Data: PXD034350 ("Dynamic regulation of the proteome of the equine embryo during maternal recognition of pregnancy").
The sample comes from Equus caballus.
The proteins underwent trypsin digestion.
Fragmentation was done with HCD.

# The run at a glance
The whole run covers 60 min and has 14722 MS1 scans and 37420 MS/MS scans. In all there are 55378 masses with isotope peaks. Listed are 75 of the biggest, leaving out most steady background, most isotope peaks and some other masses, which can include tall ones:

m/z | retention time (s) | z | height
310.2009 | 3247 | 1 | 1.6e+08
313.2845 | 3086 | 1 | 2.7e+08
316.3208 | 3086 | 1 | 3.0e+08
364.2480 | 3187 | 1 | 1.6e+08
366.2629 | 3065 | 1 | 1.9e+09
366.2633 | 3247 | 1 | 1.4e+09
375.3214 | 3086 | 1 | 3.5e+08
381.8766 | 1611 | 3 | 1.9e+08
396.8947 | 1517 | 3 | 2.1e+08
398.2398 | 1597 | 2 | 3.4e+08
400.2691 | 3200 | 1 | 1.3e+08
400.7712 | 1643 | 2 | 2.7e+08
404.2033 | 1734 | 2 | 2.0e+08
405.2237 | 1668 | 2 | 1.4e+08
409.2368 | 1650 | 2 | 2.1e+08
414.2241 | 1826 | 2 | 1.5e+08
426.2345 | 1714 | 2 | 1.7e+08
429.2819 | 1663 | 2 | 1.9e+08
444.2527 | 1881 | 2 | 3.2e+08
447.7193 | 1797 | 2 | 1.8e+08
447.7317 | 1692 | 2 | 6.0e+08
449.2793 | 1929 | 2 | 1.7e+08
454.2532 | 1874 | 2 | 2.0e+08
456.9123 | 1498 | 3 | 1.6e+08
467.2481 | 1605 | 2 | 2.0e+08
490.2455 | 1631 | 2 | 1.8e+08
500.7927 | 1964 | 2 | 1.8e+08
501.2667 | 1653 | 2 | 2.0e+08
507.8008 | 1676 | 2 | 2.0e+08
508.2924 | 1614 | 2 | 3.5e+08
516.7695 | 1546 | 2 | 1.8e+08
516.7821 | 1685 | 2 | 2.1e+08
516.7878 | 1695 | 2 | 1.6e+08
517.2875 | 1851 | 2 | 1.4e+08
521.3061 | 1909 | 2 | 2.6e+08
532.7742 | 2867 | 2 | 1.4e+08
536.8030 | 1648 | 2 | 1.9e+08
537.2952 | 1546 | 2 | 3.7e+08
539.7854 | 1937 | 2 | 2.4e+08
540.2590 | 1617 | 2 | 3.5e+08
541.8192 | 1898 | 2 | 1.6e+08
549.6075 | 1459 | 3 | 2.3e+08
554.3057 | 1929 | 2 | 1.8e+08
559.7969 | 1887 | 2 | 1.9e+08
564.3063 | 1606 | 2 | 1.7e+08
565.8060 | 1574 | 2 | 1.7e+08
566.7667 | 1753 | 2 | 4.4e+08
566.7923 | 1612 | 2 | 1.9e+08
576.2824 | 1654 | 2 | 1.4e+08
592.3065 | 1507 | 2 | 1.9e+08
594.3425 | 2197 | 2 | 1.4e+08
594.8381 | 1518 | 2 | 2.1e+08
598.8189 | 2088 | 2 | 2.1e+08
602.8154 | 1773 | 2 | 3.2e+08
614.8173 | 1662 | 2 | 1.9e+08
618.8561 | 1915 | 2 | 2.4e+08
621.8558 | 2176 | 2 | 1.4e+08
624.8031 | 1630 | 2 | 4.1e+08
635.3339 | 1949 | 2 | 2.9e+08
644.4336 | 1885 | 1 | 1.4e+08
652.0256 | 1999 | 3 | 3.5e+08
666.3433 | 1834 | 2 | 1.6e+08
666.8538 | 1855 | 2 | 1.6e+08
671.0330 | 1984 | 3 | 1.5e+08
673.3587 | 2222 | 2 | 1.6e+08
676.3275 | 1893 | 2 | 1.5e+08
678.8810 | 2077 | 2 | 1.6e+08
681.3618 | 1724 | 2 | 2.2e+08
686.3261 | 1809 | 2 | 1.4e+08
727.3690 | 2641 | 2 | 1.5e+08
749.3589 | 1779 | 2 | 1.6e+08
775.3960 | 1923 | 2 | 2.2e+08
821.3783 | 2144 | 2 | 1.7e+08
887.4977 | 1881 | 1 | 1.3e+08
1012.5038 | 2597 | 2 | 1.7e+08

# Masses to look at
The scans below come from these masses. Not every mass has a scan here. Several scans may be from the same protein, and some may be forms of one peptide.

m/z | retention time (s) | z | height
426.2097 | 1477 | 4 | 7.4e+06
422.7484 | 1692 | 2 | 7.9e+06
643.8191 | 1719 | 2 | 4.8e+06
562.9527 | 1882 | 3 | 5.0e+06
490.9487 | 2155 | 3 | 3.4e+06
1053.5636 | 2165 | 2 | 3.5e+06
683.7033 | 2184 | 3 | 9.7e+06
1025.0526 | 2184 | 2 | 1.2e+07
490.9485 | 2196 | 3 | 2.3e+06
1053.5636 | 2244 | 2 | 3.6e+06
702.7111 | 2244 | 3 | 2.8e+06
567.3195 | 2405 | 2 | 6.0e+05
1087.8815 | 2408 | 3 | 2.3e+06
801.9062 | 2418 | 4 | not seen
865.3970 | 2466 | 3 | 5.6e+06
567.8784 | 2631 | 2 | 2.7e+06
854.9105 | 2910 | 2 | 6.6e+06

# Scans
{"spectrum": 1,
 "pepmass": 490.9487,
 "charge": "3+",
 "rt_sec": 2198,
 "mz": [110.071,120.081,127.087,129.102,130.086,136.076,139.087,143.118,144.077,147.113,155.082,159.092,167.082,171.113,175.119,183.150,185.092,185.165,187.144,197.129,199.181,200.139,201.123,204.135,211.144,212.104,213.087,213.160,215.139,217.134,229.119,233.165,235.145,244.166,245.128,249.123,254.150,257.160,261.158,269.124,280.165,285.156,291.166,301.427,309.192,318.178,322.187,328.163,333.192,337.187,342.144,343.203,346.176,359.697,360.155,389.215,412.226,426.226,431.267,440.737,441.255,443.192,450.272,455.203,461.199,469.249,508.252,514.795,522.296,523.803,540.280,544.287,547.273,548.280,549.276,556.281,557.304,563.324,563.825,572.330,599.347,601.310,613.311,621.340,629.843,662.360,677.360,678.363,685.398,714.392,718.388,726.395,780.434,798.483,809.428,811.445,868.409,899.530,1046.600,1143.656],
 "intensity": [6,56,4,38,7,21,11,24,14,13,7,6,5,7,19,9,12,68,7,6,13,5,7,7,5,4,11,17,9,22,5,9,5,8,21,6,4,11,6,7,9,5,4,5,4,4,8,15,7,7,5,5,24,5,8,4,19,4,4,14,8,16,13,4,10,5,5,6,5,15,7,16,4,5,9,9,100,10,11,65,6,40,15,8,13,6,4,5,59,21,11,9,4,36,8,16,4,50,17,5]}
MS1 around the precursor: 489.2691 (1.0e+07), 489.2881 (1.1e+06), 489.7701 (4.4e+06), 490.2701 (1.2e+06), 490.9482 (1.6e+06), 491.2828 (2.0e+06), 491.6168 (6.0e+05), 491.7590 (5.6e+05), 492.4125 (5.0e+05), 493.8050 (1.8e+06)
Fragment assignments:
175.12,y1
557.30,y4
685.40,y5
343.20,y5 2+
798.48,y6
899.53,y7
450.27,y7 2+
1046.60,y8
523.80,y8 2+
1143.66,y9
572.33,y9 2+
629.84,y10 2+
213.16,b2
540.28,y4-NH3
514.80,y8-H2O 2+
563.32,y9-H2O 2+
185.17,a2
183.15,internal-PL-CO
185.09,internal-DP-CO
187.14,internal-TI-CO
197.13,internal-TI-H2O
201.12,internal-LD-CO
211.14,internal-PL
213.09,internal-DP
215.14,internal-TI
217.13,internal-PF-CO
229.12,internal-LD
245.13,internal-PF
249.12,internal-FT
328.16,internal-PFT-H2O
346.18,internal-PFT
360.16,internal-DPF
120.08,imm. F
563.83,y9-H2O 2+ M+1
Likeliest peptide: VLDPFTIKPLD[+57.0215]R [0.70] / anything else [0.30]
From: Transketolase (TKT, A0A9L0SW60), if the peptide is right

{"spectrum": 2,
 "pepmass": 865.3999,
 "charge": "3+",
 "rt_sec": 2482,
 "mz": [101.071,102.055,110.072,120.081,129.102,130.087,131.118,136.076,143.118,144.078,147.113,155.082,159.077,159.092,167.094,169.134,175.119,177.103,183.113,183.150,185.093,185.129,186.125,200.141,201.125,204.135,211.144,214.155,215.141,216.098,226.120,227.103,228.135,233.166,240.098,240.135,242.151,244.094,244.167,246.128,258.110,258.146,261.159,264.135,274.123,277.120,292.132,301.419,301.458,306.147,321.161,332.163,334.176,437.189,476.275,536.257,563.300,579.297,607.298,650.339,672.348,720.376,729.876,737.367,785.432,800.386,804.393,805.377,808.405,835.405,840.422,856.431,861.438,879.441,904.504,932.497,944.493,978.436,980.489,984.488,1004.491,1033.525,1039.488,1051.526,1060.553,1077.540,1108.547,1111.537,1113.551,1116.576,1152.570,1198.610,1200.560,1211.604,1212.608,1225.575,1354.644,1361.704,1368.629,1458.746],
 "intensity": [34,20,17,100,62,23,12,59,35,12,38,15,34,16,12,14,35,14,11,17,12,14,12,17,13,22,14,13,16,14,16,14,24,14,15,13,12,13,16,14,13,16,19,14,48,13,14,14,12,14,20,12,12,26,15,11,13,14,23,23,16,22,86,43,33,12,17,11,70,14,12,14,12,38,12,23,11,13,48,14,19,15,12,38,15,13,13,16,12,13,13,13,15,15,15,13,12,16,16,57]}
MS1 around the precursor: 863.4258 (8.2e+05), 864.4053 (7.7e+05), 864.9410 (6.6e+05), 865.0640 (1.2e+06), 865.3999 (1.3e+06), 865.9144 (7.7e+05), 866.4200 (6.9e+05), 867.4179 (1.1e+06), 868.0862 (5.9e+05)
Fragment assignments:
147.11,y1
476.28,y4
563.30,y5
650.34,y6
737.37,y7
808.41,y8
274.12,b2
437.19,b3
536.26,b4
607.30,b5
720.38,b6
835.41,b7
1368.63,b11
129.10,y1-H2O
130.09,y1-NH3
258.15,y2-H2O
246.13,a2
579.30,a5
334.18,internal-YVA
101.07,imm. Q
102.06,imm. E
120.08,imm. F
136.08,imm. Y
Likeliest peptide: LC[+57.0215]YVALDFEQEM[+15.9949]ATVASSSSLEK [0.90]
From: a variant or close relative of Actin, cytoplasmic 1 (ACTB, P60708)

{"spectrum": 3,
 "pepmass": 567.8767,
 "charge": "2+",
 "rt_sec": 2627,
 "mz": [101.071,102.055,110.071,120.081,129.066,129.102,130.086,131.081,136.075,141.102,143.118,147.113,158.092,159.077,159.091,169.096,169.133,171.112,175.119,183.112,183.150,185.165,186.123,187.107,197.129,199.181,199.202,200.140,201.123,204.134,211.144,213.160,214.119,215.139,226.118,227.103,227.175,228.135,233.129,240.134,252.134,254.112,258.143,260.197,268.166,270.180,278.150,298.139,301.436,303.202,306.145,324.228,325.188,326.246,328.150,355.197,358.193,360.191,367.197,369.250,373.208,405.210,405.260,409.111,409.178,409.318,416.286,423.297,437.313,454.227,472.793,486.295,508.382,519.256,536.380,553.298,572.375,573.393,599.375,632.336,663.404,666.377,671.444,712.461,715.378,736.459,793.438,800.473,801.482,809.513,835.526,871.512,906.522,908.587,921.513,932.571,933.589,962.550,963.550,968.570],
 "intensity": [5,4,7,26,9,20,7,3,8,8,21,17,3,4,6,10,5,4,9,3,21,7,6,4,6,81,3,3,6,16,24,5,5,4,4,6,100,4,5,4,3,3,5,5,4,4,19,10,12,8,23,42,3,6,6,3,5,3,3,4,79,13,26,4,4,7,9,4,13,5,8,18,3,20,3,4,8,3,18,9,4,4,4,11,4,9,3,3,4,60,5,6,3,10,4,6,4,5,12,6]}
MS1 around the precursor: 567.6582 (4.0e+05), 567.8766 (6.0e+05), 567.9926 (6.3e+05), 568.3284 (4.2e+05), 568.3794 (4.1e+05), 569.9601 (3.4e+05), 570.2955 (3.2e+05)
Fragment assignments:
147.11,y1
373.21,y3
486.30,y4
599.38,y5
712.46,y6
809.51,y7
405.26,y7 2+
908.59,y8
227.18,b2
326.25,b3
423.30,b4
536.38,b5
129.10,y1-H2O
130.09,y1-NH3
258.14,y2-H2O
355.20,y3-H2O
199.18,a2
508.38,a5
169.13,internal-VP-CO
183.15,internal-PL-CO
185.17,internal-LV-CO
197.13,internal-VP
211.14,internal-PL
213.16,internal-LV
227.10,internal-PE
324.23,internal-PLL
437.31,internal-PLLL
663.40,internal-PLLLPE
102.06,imm. E
Likeliest peptide: LLVPLLLPEK [0.99]
From: CD68 molecule (MPDU1, F6XDV4)

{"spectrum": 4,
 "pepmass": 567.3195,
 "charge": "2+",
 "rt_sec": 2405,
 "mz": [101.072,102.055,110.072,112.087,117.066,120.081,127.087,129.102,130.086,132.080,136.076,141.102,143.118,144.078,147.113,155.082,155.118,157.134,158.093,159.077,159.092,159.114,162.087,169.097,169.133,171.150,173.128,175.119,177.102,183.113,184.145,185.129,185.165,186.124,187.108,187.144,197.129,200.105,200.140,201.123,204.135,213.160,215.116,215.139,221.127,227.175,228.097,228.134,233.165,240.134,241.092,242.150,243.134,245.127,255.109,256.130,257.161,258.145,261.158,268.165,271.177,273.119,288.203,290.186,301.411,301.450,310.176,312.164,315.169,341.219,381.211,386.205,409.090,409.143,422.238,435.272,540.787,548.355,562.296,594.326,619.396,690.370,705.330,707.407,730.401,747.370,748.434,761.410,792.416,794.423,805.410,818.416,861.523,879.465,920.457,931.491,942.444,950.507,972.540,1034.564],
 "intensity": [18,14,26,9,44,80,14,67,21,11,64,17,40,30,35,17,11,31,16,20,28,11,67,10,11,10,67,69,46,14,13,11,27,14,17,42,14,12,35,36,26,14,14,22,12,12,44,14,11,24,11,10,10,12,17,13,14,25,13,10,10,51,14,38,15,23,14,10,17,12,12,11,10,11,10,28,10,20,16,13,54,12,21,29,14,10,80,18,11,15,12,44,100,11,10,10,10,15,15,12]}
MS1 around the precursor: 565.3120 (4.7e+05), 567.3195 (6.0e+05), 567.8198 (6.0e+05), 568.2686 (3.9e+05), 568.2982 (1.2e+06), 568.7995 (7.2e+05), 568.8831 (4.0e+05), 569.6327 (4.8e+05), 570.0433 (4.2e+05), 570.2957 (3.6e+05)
Fragment assignments:
175.12,y1
288.20,y2
435.27,y3
548.36,y4
619.40,y5
748.43,y6
861.52,y7
273.12,b2
386.21,b3
158.09,y1-NH3
271.18,y2-NH3
255.11,b2-H2O
117.07,a1
245.13,a2
101.07,imm. Q
102.06,imm. E
112.09,imm. R-NH3
120.08,imm. F
Likeliest peptide: [+57.0215]-SQLEAIFLR [0.70] / anything else [0.30]
From: 5'-3' exonuclease PLD3 (PLD3, F6ZRU5), if the peptide is right

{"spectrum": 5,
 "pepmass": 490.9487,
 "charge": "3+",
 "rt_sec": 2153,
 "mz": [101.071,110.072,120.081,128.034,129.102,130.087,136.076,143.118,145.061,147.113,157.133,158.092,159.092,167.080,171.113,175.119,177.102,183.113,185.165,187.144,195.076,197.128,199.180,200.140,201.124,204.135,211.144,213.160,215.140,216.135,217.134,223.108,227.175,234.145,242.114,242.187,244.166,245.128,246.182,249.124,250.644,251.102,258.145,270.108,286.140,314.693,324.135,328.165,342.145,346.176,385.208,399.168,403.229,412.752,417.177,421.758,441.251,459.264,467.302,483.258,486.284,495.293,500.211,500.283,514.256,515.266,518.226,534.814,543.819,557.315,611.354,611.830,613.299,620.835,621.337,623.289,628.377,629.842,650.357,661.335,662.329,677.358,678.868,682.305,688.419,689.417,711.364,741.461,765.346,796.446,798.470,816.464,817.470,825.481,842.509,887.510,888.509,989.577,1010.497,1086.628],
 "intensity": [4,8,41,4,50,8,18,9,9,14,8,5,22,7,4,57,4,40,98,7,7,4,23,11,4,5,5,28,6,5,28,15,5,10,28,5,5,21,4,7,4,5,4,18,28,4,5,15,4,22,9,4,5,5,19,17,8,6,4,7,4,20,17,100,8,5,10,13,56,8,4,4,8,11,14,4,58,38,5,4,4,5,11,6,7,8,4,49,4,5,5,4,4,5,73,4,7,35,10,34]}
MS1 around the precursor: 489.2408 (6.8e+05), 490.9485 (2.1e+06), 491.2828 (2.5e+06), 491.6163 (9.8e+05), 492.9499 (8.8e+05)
Fragment assignments:
175.12,y1
403.23,y3
500.28,y4
250.64,y4 2+
628.38,y5
314.69,y5 2+
741.46,y6
842.51,y7
421.76,y7 2+
989.58,y8
495.29,y8 2+
1086.63,y9
543.82,y9 2+
629.84,y10 2+
213.16,b2
385.21,b3
486.28,b8 2+
158.09,y1-NH3
483.26,y4-NH3
611.35,y5-NH3
825.48,y7-NH3
412.75,y7-H2O 2+
620.84,y10-H2O 2+
185.17,a2
187.14,internal-TI-CO
197.13,internal-TI-H2O
211.14,internal-PL
215.14,internal-TI
217.13,internal-PF-CO
242.11,internal-D[+57.0215]P-CO
242.19,internal-IK
245.13,internal-PF
249.12,internal-FT
258.15,internal-LD[+57.0215]-CO
270.11,internal-D[+57.0215]P
286.14,internal-LD[+57.0215]
328.17,internal-PFT-H2O
346.18,internal-PFT
417.18,internal-D[+57.0215]PF
518.23,internal-D[+57.0215]PFT
120.08,imm. F
621.34,y10-H2O 2+ M+1
Likeliest peptide: VLD[+57.0215]PFTIKPLDR [0.90]
From: Transketolase (TKT, A0A9L0SW60)

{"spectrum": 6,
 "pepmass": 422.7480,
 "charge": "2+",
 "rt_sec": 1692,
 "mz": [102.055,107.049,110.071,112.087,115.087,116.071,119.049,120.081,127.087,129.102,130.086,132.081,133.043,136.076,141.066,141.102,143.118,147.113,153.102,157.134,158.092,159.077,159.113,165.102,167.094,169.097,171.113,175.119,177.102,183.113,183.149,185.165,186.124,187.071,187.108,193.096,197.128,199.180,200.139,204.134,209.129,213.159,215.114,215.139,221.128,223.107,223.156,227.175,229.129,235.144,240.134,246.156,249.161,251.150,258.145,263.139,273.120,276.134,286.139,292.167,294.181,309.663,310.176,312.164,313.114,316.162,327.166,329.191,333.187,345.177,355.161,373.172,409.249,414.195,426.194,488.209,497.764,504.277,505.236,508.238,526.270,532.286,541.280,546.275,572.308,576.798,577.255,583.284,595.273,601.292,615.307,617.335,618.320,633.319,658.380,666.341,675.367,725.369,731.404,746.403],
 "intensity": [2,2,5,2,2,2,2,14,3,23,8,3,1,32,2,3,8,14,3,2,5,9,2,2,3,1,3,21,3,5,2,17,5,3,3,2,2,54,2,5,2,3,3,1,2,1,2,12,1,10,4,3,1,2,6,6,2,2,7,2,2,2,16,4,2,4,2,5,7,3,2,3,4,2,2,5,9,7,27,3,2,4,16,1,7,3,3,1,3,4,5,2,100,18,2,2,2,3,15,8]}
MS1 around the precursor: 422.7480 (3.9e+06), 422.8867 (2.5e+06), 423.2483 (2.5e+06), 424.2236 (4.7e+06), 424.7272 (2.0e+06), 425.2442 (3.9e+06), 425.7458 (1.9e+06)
Fragment assignments:
175.12,y1
246.16,y2
333.19,y3
505.24,y4
618.32,y5
309.66,y5 2+
731.40,y6
227.18,b2
158.09,y1-NH3
229.13,y2-NH3
316.16,y3-NH3
488.21,y4-NH3
601.29,y5-NH3
199.18,a2
355.16,internal-LD[+57.0215]S-H2O
373.17,internal-LD[+57.0215]S
112.09,imm. R-NH3
Likeliest peptide: LILD[+57.0215]SAR [0.90]
From: Transketolase (TKT, A0A9L0SW60)

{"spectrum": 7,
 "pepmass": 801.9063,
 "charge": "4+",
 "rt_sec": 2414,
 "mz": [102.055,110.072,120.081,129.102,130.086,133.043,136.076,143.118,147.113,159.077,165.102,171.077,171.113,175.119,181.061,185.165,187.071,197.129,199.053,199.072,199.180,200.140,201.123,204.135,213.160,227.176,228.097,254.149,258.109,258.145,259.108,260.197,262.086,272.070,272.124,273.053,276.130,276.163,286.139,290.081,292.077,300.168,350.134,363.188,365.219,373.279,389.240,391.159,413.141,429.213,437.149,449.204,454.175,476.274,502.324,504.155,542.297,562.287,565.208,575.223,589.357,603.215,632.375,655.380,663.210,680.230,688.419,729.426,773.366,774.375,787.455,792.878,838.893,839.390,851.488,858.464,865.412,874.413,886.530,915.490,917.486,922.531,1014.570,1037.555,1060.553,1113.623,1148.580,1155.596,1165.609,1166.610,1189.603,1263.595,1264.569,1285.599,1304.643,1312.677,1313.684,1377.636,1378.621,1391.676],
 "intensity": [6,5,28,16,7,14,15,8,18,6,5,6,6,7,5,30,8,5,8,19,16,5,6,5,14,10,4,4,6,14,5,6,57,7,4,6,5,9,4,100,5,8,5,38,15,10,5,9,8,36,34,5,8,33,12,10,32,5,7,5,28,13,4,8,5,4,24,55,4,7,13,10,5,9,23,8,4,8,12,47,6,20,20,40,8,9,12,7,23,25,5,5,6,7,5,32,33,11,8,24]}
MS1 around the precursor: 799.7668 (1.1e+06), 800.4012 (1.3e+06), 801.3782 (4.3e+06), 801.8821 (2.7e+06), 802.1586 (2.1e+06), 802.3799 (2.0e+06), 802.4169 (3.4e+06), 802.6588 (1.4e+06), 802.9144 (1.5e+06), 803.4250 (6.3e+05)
Fragment assignments:
175.12,y1
276.16,y2
476.27,y4
632.38,y6
729.43,y7
365.22,y7 2+
858.46,y8
915.49,y9
1014.57,y10
1113.62,y11
227.18,b2
1263.60,b10
1377.64,b12
774.38,b14 2+
838.89,b15 2+
874.41,b16 2+
865.41,b16-H2O 2+
199.18,a2
254.15,internal-PGV
258.11,internal-GEA
258.15,internal-AVS
286.14,internal-VGE
350.13,internal-YEG
102.06,imm. E
110.07,imm. H
136.08,imm. Y
839.39,b15 2+ M+1
Likeliest peptide: ILTVEDHYYEGGIGEAVSSAVVGEPGVTVTR [0.99]
From: Transketolase (TKT, A0A9L0SW60)
Looks chimeric with: C[+57.0215]EFQDAYVLLSEK (2+, m/z 801.38): y1 147.11, b2 290.08, y3 363.19, b3 437.15, b4 565.21, y5 589.36, b5 680.23, y7 851.49, y8 922.53, y9 1037.56, y10 1165.61, y11 1312.68

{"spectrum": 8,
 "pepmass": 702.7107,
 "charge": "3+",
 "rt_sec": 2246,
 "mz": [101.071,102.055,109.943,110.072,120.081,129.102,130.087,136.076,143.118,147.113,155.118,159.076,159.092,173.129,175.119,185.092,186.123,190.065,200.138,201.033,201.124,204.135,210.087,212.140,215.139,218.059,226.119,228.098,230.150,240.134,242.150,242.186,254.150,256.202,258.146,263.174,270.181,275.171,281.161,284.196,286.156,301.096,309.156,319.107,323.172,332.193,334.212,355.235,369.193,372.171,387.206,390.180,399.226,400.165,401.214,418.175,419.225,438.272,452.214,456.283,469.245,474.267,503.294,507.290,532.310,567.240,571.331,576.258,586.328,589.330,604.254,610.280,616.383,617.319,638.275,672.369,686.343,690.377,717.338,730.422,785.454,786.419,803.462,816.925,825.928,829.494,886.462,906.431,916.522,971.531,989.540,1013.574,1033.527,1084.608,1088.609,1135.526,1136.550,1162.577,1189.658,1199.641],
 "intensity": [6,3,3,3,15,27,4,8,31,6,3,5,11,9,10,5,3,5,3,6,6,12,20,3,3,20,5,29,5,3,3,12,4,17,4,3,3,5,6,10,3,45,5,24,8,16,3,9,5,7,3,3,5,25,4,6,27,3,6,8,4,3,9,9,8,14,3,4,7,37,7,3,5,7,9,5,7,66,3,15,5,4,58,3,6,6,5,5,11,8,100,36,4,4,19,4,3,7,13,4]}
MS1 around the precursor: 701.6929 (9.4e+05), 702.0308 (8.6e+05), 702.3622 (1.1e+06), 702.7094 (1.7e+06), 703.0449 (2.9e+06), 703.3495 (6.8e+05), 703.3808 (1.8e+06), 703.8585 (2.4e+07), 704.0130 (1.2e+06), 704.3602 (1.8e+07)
Fragment assignments:
175.12,y1
503.29,y4
616.38,y5
730.42,y6
829.49,y7
916.52,y8
1013.57,y9
507.29,y9 2+
1084.61,y10
1199.64,y11
825.93,y15 2+
284.20,b2
355.24,b3
456.28,b4
816.93,y15-H2O 2+
438.27,b4-H2O
143.12,a1
256.20,a2
101.07,imm. Q
102.06,imm. E
Likeliest peptide: [+57.0215]-ILATPPQEDAPSVNITNIR [0.70] / anything else [0.30]
From: Transketolase (TKT, A0A9L0SW60), if the peptide is right

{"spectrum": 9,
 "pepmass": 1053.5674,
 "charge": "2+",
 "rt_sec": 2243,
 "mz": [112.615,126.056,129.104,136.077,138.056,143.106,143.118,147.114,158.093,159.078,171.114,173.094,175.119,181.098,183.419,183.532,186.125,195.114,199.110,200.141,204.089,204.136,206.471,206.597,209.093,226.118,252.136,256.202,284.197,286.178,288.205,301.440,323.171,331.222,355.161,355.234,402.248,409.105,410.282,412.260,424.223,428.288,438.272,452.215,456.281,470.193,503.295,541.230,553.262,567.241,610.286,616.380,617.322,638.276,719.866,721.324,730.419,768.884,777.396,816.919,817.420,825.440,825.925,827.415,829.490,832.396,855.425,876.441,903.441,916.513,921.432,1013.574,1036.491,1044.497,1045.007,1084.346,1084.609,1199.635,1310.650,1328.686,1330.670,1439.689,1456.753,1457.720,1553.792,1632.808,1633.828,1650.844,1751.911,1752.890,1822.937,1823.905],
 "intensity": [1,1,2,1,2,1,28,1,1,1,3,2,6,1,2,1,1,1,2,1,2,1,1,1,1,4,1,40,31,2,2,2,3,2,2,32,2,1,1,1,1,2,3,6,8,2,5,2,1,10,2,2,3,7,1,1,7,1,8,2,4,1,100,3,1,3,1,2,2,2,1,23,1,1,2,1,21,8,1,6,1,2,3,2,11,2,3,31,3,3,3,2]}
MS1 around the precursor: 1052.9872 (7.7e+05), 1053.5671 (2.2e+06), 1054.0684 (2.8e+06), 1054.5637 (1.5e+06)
Fragment assignments:
175.12,y1
288.21,y2
402.25,y3
503.30,y4
616.38,y5
730.42,y6
829.49,y7
916.51,y8
1013.57,y9
1084.61,y10
1199.64,y11
1328.69,y12
1456.75,y13
1553.79,y14
777.40,y14 2+
1650.84,y15
825.93,y15 2+
1751.91,y16
876.44,y16 2+
1822.94,y17
171.11,b1
284.20,b2
355.23,b3
456.28,b4
158.09,y1-NH3
719.87,y13-H2O 2+
768.88,y14-NH3 2+
1633.83,y15-NH3
816.92,y15-H2O 2+
817.42,y15-NH3 2+
438.27,b4-H2O
143.12,a1
256.20,a2
428.29,a4
195.11,internal-PP
226.12,internal-PQ
286.18,internal-LAT
323.17,internal-PPQ
355.16,internal-PQE
452.22,internal-PPQE
567.24,internal-PPQED
638.28,internal-PPQEDA
Likeliest peptide: [+57.0215]-ILATPPQEDAPSVNITNIR [0.85] / anything else [0.15]
From: Transketolase (TKT, A0A9L0SW60)

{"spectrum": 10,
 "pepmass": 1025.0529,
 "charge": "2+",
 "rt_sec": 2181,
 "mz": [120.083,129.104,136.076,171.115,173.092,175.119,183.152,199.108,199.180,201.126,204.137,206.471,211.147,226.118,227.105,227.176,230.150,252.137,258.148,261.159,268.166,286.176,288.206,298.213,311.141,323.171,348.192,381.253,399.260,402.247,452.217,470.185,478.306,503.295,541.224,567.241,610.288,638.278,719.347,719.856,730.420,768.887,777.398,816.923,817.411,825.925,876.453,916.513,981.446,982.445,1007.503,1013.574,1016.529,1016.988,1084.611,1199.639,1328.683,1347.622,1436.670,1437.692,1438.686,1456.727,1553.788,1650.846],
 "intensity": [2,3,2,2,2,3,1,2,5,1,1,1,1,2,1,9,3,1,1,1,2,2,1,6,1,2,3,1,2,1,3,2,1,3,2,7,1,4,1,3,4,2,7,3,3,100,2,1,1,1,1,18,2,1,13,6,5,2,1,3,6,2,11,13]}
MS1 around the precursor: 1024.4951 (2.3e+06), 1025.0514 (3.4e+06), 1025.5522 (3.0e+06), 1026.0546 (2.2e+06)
Compared with scan 9, this peptide measures about 57.03 Da lighter. The peaks in common include scan 9's y11, y12, y13, y14, y14 2+, y15, y15 2+ and y16 2+. Shifted by that mass: that scan's b3 to 298.21, b4 to 399.26.
Fragment assignments:
175.12,y1
288.21,y2
402.25,y3
503.30,y4
730.42,y6
916.51,y8
1013.57,y9
1084.61,y10
1199.64,y11
1328.68,y12
1456.73,y13
1553.79,y14
777.40,y14 2+
1650.85,y15
825.93,y15 2+
876.45,y16 2+
227.18,b2
298.21,b3
399.26,b4
768.89,y14-NH3 2+
816.92,y15-H2O 2+
817.41,y15-NH3 2+
381.25,b4-H2O
478.31,b5-H2O
199.18,a2
173.09,internal-AT
199.11,internal-TP
226.12,internal-PQ
268.17,internal-LAT-H2O
286.18,internal-LAT
323.17,internal-PPQ
452.22,internal-PPQE
470.19,internal-PQED
541.22,internal-PQEDA
567.24,internal-PPQED
638.28,internal-PPQEDA
Likeliest peptide: ILATPPQEDAPSVNITNIR [0.99]
From: Transketolase (TKT, A0A9L0SW60)

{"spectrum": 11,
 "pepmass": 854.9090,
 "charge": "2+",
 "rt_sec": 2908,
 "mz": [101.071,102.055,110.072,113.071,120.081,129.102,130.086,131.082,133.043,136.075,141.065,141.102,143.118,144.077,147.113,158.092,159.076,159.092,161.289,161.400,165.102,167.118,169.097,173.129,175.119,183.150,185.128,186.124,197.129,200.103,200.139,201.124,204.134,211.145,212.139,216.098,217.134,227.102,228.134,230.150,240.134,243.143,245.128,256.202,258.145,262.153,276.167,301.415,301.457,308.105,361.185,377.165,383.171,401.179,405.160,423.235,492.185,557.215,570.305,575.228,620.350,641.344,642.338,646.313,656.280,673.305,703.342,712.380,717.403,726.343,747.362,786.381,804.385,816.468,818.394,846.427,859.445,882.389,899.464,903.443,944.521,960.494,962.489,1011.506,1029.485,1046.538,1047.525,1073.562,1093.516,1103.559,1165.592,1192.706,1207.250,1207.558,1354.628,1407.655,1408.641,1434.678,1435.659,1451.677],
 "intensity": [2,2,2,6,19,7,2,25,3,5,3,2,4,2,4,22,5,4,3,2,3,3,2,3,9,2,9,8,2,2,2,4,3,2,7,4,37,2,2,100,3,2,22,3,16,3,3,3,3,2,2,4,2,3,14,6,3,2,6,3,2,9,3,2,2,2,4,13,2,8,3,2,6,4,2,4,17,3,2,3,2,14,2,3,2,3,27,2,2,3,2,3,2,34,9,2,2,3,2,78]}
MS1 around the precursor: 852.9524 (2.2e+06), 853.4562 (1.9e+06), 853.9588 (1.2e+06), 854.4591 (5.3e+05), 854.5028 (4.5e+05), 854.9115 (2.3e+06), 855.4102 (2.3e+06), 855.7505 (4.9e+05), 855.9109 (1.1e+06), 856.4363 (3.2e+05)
Fragment assignments:
175.12,y1
276.17,y2
423.24,y3
570.31,y4
641.34,y5
712.38,y6
859.45,y7
960.49,y8
1047.53,y9
1207.56,y10
1354.63,y11
1451.68,y12
726.34,y12 2+
159.08,b1
258.15,b2
158.09,y1-NH3
240.13,b2-H2O
131.08,a1
230.15,a2
197.13,internal-VP
217.13,internal-PF-CO
245.13,internal-PF
308.11,internal-FC[+57.0215]
405.16,internal-PFC[+57.0215]
120.08,imm. F
133.04,imm. C(cam)
Likeliest peptide: [+57.0215]-TVPFC[+57.0215]STFAAFFTR [0.70] / anything else [0.30]
From: Transketolase (TKT, A0A9L0SW60), if the peptide is right

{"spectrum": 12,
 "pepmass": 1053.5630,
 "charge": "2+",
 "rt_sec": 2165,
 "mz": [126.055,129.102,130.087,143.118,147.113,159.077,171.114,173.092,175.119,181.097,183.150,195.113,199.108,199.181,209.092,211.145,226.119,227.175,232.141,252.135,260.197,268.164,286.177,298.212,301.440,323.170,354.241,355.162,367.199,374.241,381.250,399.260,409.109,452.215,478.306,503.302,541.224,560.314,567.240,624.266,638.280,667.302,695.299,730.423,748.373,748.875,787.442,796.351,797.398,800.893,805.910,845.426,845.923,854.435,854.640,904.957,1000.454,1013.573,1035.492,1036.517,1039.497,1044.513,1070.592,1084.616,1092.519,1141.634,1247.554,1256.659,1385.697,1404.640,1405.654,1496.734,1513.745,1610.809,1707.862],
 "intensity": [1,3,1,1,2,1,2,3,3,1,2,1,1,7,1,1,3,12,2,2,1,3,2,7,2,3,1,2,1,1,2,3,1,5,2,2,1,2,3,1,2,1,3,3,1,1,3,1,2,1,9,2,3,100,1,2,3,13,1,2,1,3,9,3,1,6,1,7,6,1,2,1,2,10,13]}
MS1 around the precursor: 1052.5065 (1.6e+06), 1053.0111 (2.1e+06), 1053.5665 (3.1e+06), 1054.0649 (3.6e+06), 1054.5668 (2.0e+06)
Fragment assignments: no assignments
Likeliest peptide: unidentified

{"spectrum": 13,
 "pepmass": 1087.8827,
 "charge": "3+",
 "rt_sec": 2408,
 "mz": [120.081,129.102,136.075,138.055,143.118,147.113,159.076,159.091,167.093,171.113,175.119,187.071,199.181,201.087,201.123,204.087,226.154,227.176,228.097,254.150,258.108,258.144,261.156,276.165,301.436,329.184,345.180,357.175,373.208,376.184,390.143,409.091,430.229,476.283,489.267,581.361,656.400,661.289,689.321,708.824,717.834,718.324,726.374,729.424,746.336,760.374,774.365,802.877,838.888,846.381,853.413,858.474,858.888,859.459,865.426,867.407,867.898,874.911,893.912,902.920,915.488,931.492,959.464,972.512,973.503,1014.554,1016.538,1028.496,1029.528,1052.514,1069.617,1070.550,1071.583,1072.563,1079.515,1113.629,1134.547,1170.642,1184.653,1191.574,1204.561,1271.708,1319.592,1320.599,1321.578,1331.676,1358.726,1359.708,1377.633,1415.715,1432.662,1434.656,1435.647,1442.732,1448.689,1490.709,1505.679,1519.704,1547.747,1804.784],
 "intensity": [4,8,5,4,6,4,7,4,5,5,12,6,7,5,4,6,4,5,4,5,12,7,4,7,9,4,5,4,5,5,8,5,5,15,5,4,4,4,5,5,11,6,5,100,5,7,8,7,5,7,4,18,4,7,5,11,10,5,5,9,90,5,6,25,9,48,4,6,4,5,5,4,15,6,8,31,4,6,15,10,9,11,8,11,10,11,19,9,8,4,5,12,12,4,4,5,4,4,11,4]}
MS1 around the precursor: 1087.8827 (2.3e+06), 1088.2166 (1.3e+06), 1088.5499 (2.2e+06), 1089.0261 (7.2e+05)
Fragment assignments:
175.12,y1
276.17,y2
476.28,y4
729.42,y7
858.47,y8
915.49,y9
1014.55,y10
1113.63,y11
1184.65,y12
1271.71,y13
1358.73,y14
227.18,b2
865.43,b7
1028.50,b8
1191.57,b9
1320.60,b10
1377.63,b11
689.32,b11 2+
1434.66,b12
717.83,b12 2+
1547.75,b13
774.37,b13 2+
802.88,b14 2+
867.41,b15 2+
902.92,b16 2+
708.82,b12-H2O 2+
893.91,b16-H2O 2+
199.18,a2
143.12,internal-GI-CO
159.08,internal-SA
171.11,internal-GI
187.07,internal-EG
201.09,internal-EA
201.12,internal-TV
254.15,internal-PGV
258.11,internal-GEA
258.14,internal-AVS
345.18,internal-AVSS
357.18,internal-EGGI
136.08,imm. Y
1435.65,b12 M+1
Likeliest peptide: ILTVEDH[+57.0215]YYEGGIGEAVSSAVVGEPGVTVTR [0.30] / ILTVED[+57.0215]HYYEGGIGEAVSSAVVGEPGVTVTR [0.20] / ILTVE[+57.0215]DHYYEGGIGEAVSSAVVGEPGVTVTR [0.20] / anything else [0.30]
The site of the modification is ambiguous.
From: Transketolase (TKT, A0A9L0SW60), if the peptide is right

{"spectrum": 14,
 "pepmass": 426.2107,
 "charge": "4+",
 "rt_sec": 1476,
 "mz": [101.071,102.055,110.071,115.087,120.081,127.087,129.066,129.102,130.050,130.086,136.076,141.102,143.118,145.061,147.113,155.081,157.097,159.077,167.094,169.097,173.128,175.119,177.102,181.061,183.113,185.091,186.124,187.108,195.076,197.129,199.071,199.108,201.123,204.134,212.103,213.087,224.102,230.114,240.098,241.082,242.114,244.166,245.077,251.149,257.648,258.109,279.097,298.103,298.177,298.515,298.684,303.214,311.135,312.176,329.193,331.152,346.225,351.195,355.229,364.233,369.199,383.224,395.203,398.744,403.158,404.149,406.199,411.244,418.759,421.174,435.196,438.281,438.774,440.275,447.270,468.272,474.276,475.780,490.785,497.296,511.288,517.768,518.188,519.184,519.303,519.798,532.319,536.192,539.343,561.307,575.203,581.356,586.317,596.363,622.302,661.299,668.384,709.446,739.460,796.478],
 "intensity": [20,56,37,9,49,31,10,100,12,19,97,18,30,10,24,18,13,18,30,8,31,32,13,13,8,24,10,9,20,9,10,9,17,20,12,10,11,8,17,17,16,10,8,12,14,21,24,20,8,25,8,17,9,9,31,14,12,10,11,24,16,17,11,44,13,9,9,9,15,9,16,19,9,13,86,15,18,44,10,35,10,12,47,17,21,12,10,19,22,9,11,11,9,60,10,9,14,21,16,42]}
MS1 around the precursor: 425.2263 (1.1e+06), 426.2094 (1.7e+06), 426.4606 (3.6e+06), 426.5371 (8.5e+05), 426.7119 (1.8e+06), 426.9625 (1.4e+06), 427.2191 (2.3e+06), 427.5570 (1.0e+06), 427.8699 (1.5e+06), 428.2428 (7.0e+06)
Fragment assignments:
147.11,y1
303.21,y2
497.30,y3
596.36,y4
298.68,y4 2+
709.45,y5
355.23,y5 2+
796.48,y6
398.74,y6 2+
447.27,y7 2+
298.52,y7 3+
475.78,y8 2+
519.30,y9 2+
258.11,b2
421.17,b3
536.19,b4
129.10,y1-H2O
130.09,y1-NH3
240.10,b2-H2O
241.08,b2-NH3
403.16,b3-H2O
404.15,b3-NH3
518.19,b4-H2O
101.07,a1
230.11,a2
224.10,internal-SGP-H2O
242.11,internal-SGP
298.18,internal-PSI
102.06,imm. E
110.07,imm. H
136.08,imm. Y
Likeliest peptide: QEYDESGPSIVH[+57.0215]RK [0.75] / anything else [0.25]
From: Actin, cytoplasmic 1 (ACTB, P60708), if the peptide is right

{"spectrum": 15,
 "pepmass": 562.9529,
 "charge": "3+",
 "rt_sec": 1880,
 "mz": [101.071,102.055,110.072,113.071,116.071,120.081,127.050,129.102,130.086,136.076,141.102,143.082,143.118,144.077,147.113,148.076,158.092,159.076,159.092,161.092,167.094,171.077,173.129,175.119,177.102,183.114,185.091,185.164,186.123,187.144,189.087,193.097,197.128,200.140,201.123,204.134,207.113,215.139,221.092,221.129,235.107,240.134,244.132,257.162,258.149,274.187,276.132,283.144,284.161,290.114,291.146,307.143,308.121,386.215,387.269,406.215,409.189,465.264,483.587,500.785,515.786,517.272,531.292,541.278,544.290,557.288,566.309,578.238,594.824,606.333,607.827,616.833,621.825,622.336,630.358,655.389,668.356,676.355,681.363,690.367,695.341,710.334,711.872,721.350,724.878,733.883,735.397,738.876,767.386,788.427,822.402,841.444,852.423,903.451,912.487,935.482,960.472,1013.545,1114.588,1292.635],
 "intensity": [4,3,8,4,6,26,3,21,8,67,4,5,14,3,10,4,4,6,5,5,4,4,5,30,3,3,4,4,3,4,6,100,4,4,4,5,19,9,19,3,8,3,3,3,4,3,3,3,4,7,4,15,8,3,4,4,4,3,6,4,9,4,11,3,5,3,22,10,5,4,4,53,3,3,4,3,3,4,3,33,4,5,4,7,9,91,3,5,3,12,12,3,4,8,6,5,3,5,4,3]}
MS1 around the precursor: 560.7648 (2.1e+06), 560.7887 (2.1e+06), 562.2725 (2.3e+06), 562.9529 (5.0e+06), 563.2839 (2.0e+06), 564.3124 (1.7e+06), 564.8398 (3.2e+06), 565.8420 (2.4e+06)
Fragment assignments:
175.12,y1
274.19,y2
387.27,y3
465.26,y7 2+
515.79,y8 2+
566.31,y9 2+
616.83,y10 2+
690.37,y11 2+
733.88,y12 2+
221.09,b2
308.12,b3
158.09,y1-NH3
257.16,y2-NH3
655.39,y5-NH3
841.44,y6-NH3
912.49,y7-NH3
1013.55,y8-NH3
1114.59,y9-NH3
607.83,y10-H2O 2+
681.36,y11-H2O 2+
724.88,y12-H2O 2+
290.11,b3-H2O
193.10,a2
207.11,internal-SF-CO
235.11,internal-SF
102.06,imm. E
120.08,imm. F
136.08,imm. Y
Likeliest peptide: GYSFTTTAE[+57.0215]REIVR [0.65] / GYSFTTTAERE[+57.0215]IVR [0.10] / anything else [0.25]
The site of the modification is ambiguous.
From: Actin, cytoplasmic 1 (ACTB, P60708), if the peptide is right

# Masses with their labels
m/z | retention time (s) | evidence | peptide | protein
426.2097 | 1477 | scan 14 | QEYDESGPSIVH[+57.0215]RK (uncertain) | ACTB, if the peptide is right
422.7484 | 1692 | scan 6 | LILD[+57.0215]SAR | TKT
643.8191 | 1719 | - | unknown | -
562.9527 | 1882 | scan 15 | GYSFTTTAE[+57.0215]REIVR (uncertain) | ACTB, if the peptide is right
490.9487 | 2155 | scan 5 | VLD[+57.0215]PFTIKPLDR | TKT
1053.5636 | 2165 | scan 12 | unknown | -
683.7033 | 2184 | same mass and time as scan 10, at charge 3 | ILATPPQEDAPSVNITNIR | TKT
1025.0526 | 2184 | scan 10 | ILATPPQEDAPSVNITNIR | TKT
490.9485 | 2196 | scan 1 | VLDPFTIKPLD[+57.0215]R (uncertain) | TKT, if the peptide is right
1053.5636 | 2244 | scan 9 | [+57.0215]-ILATPPQEDAPSVNITNIR | TKT
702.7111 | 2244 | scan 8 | [+57.0215]-ILATPPQEDAPSVNITNIR (uncertain) | TKT, if the peptide is right
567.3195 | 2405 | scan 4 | [+57.0215]-SQLEAIFLR (uncertain) | PLD3, if the peptide is right
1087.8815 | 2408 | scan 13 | ILTVEDH[+57.0215]YYEGGIGEAVSSAVVGEPGVTVTR (only a guess) | TKT, if the peptide is right
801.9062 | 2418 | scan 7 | ILTVEDHYYEGGIGEAVSSAVVGEPGVTVTR | TKT
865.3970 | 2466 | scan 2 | LC[+57.0215]YVALDFEQEM[+15.9949]ATVASSSSLEK | a variant or close relative of ACTB
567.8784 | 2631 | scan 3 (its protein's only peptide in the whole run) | LLVPLLLPEK | MPDU1 (rests on one peptide)
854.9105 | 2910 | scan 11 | [+57.0215]-TVPFC[+57.0215]STFAAFFTR (uncertain) | TKT, if the peptide is right

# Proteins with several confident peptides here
- Scans 5, 6, 7, 9 and 10: 4 peptides of Transketolase (TKT, A0A9L0SW60). These scans cover residues 284-302, 531-542, 544-550 and 556-586 of its 706 residues. Scans 1, 8, 11 and 13 may belong here too.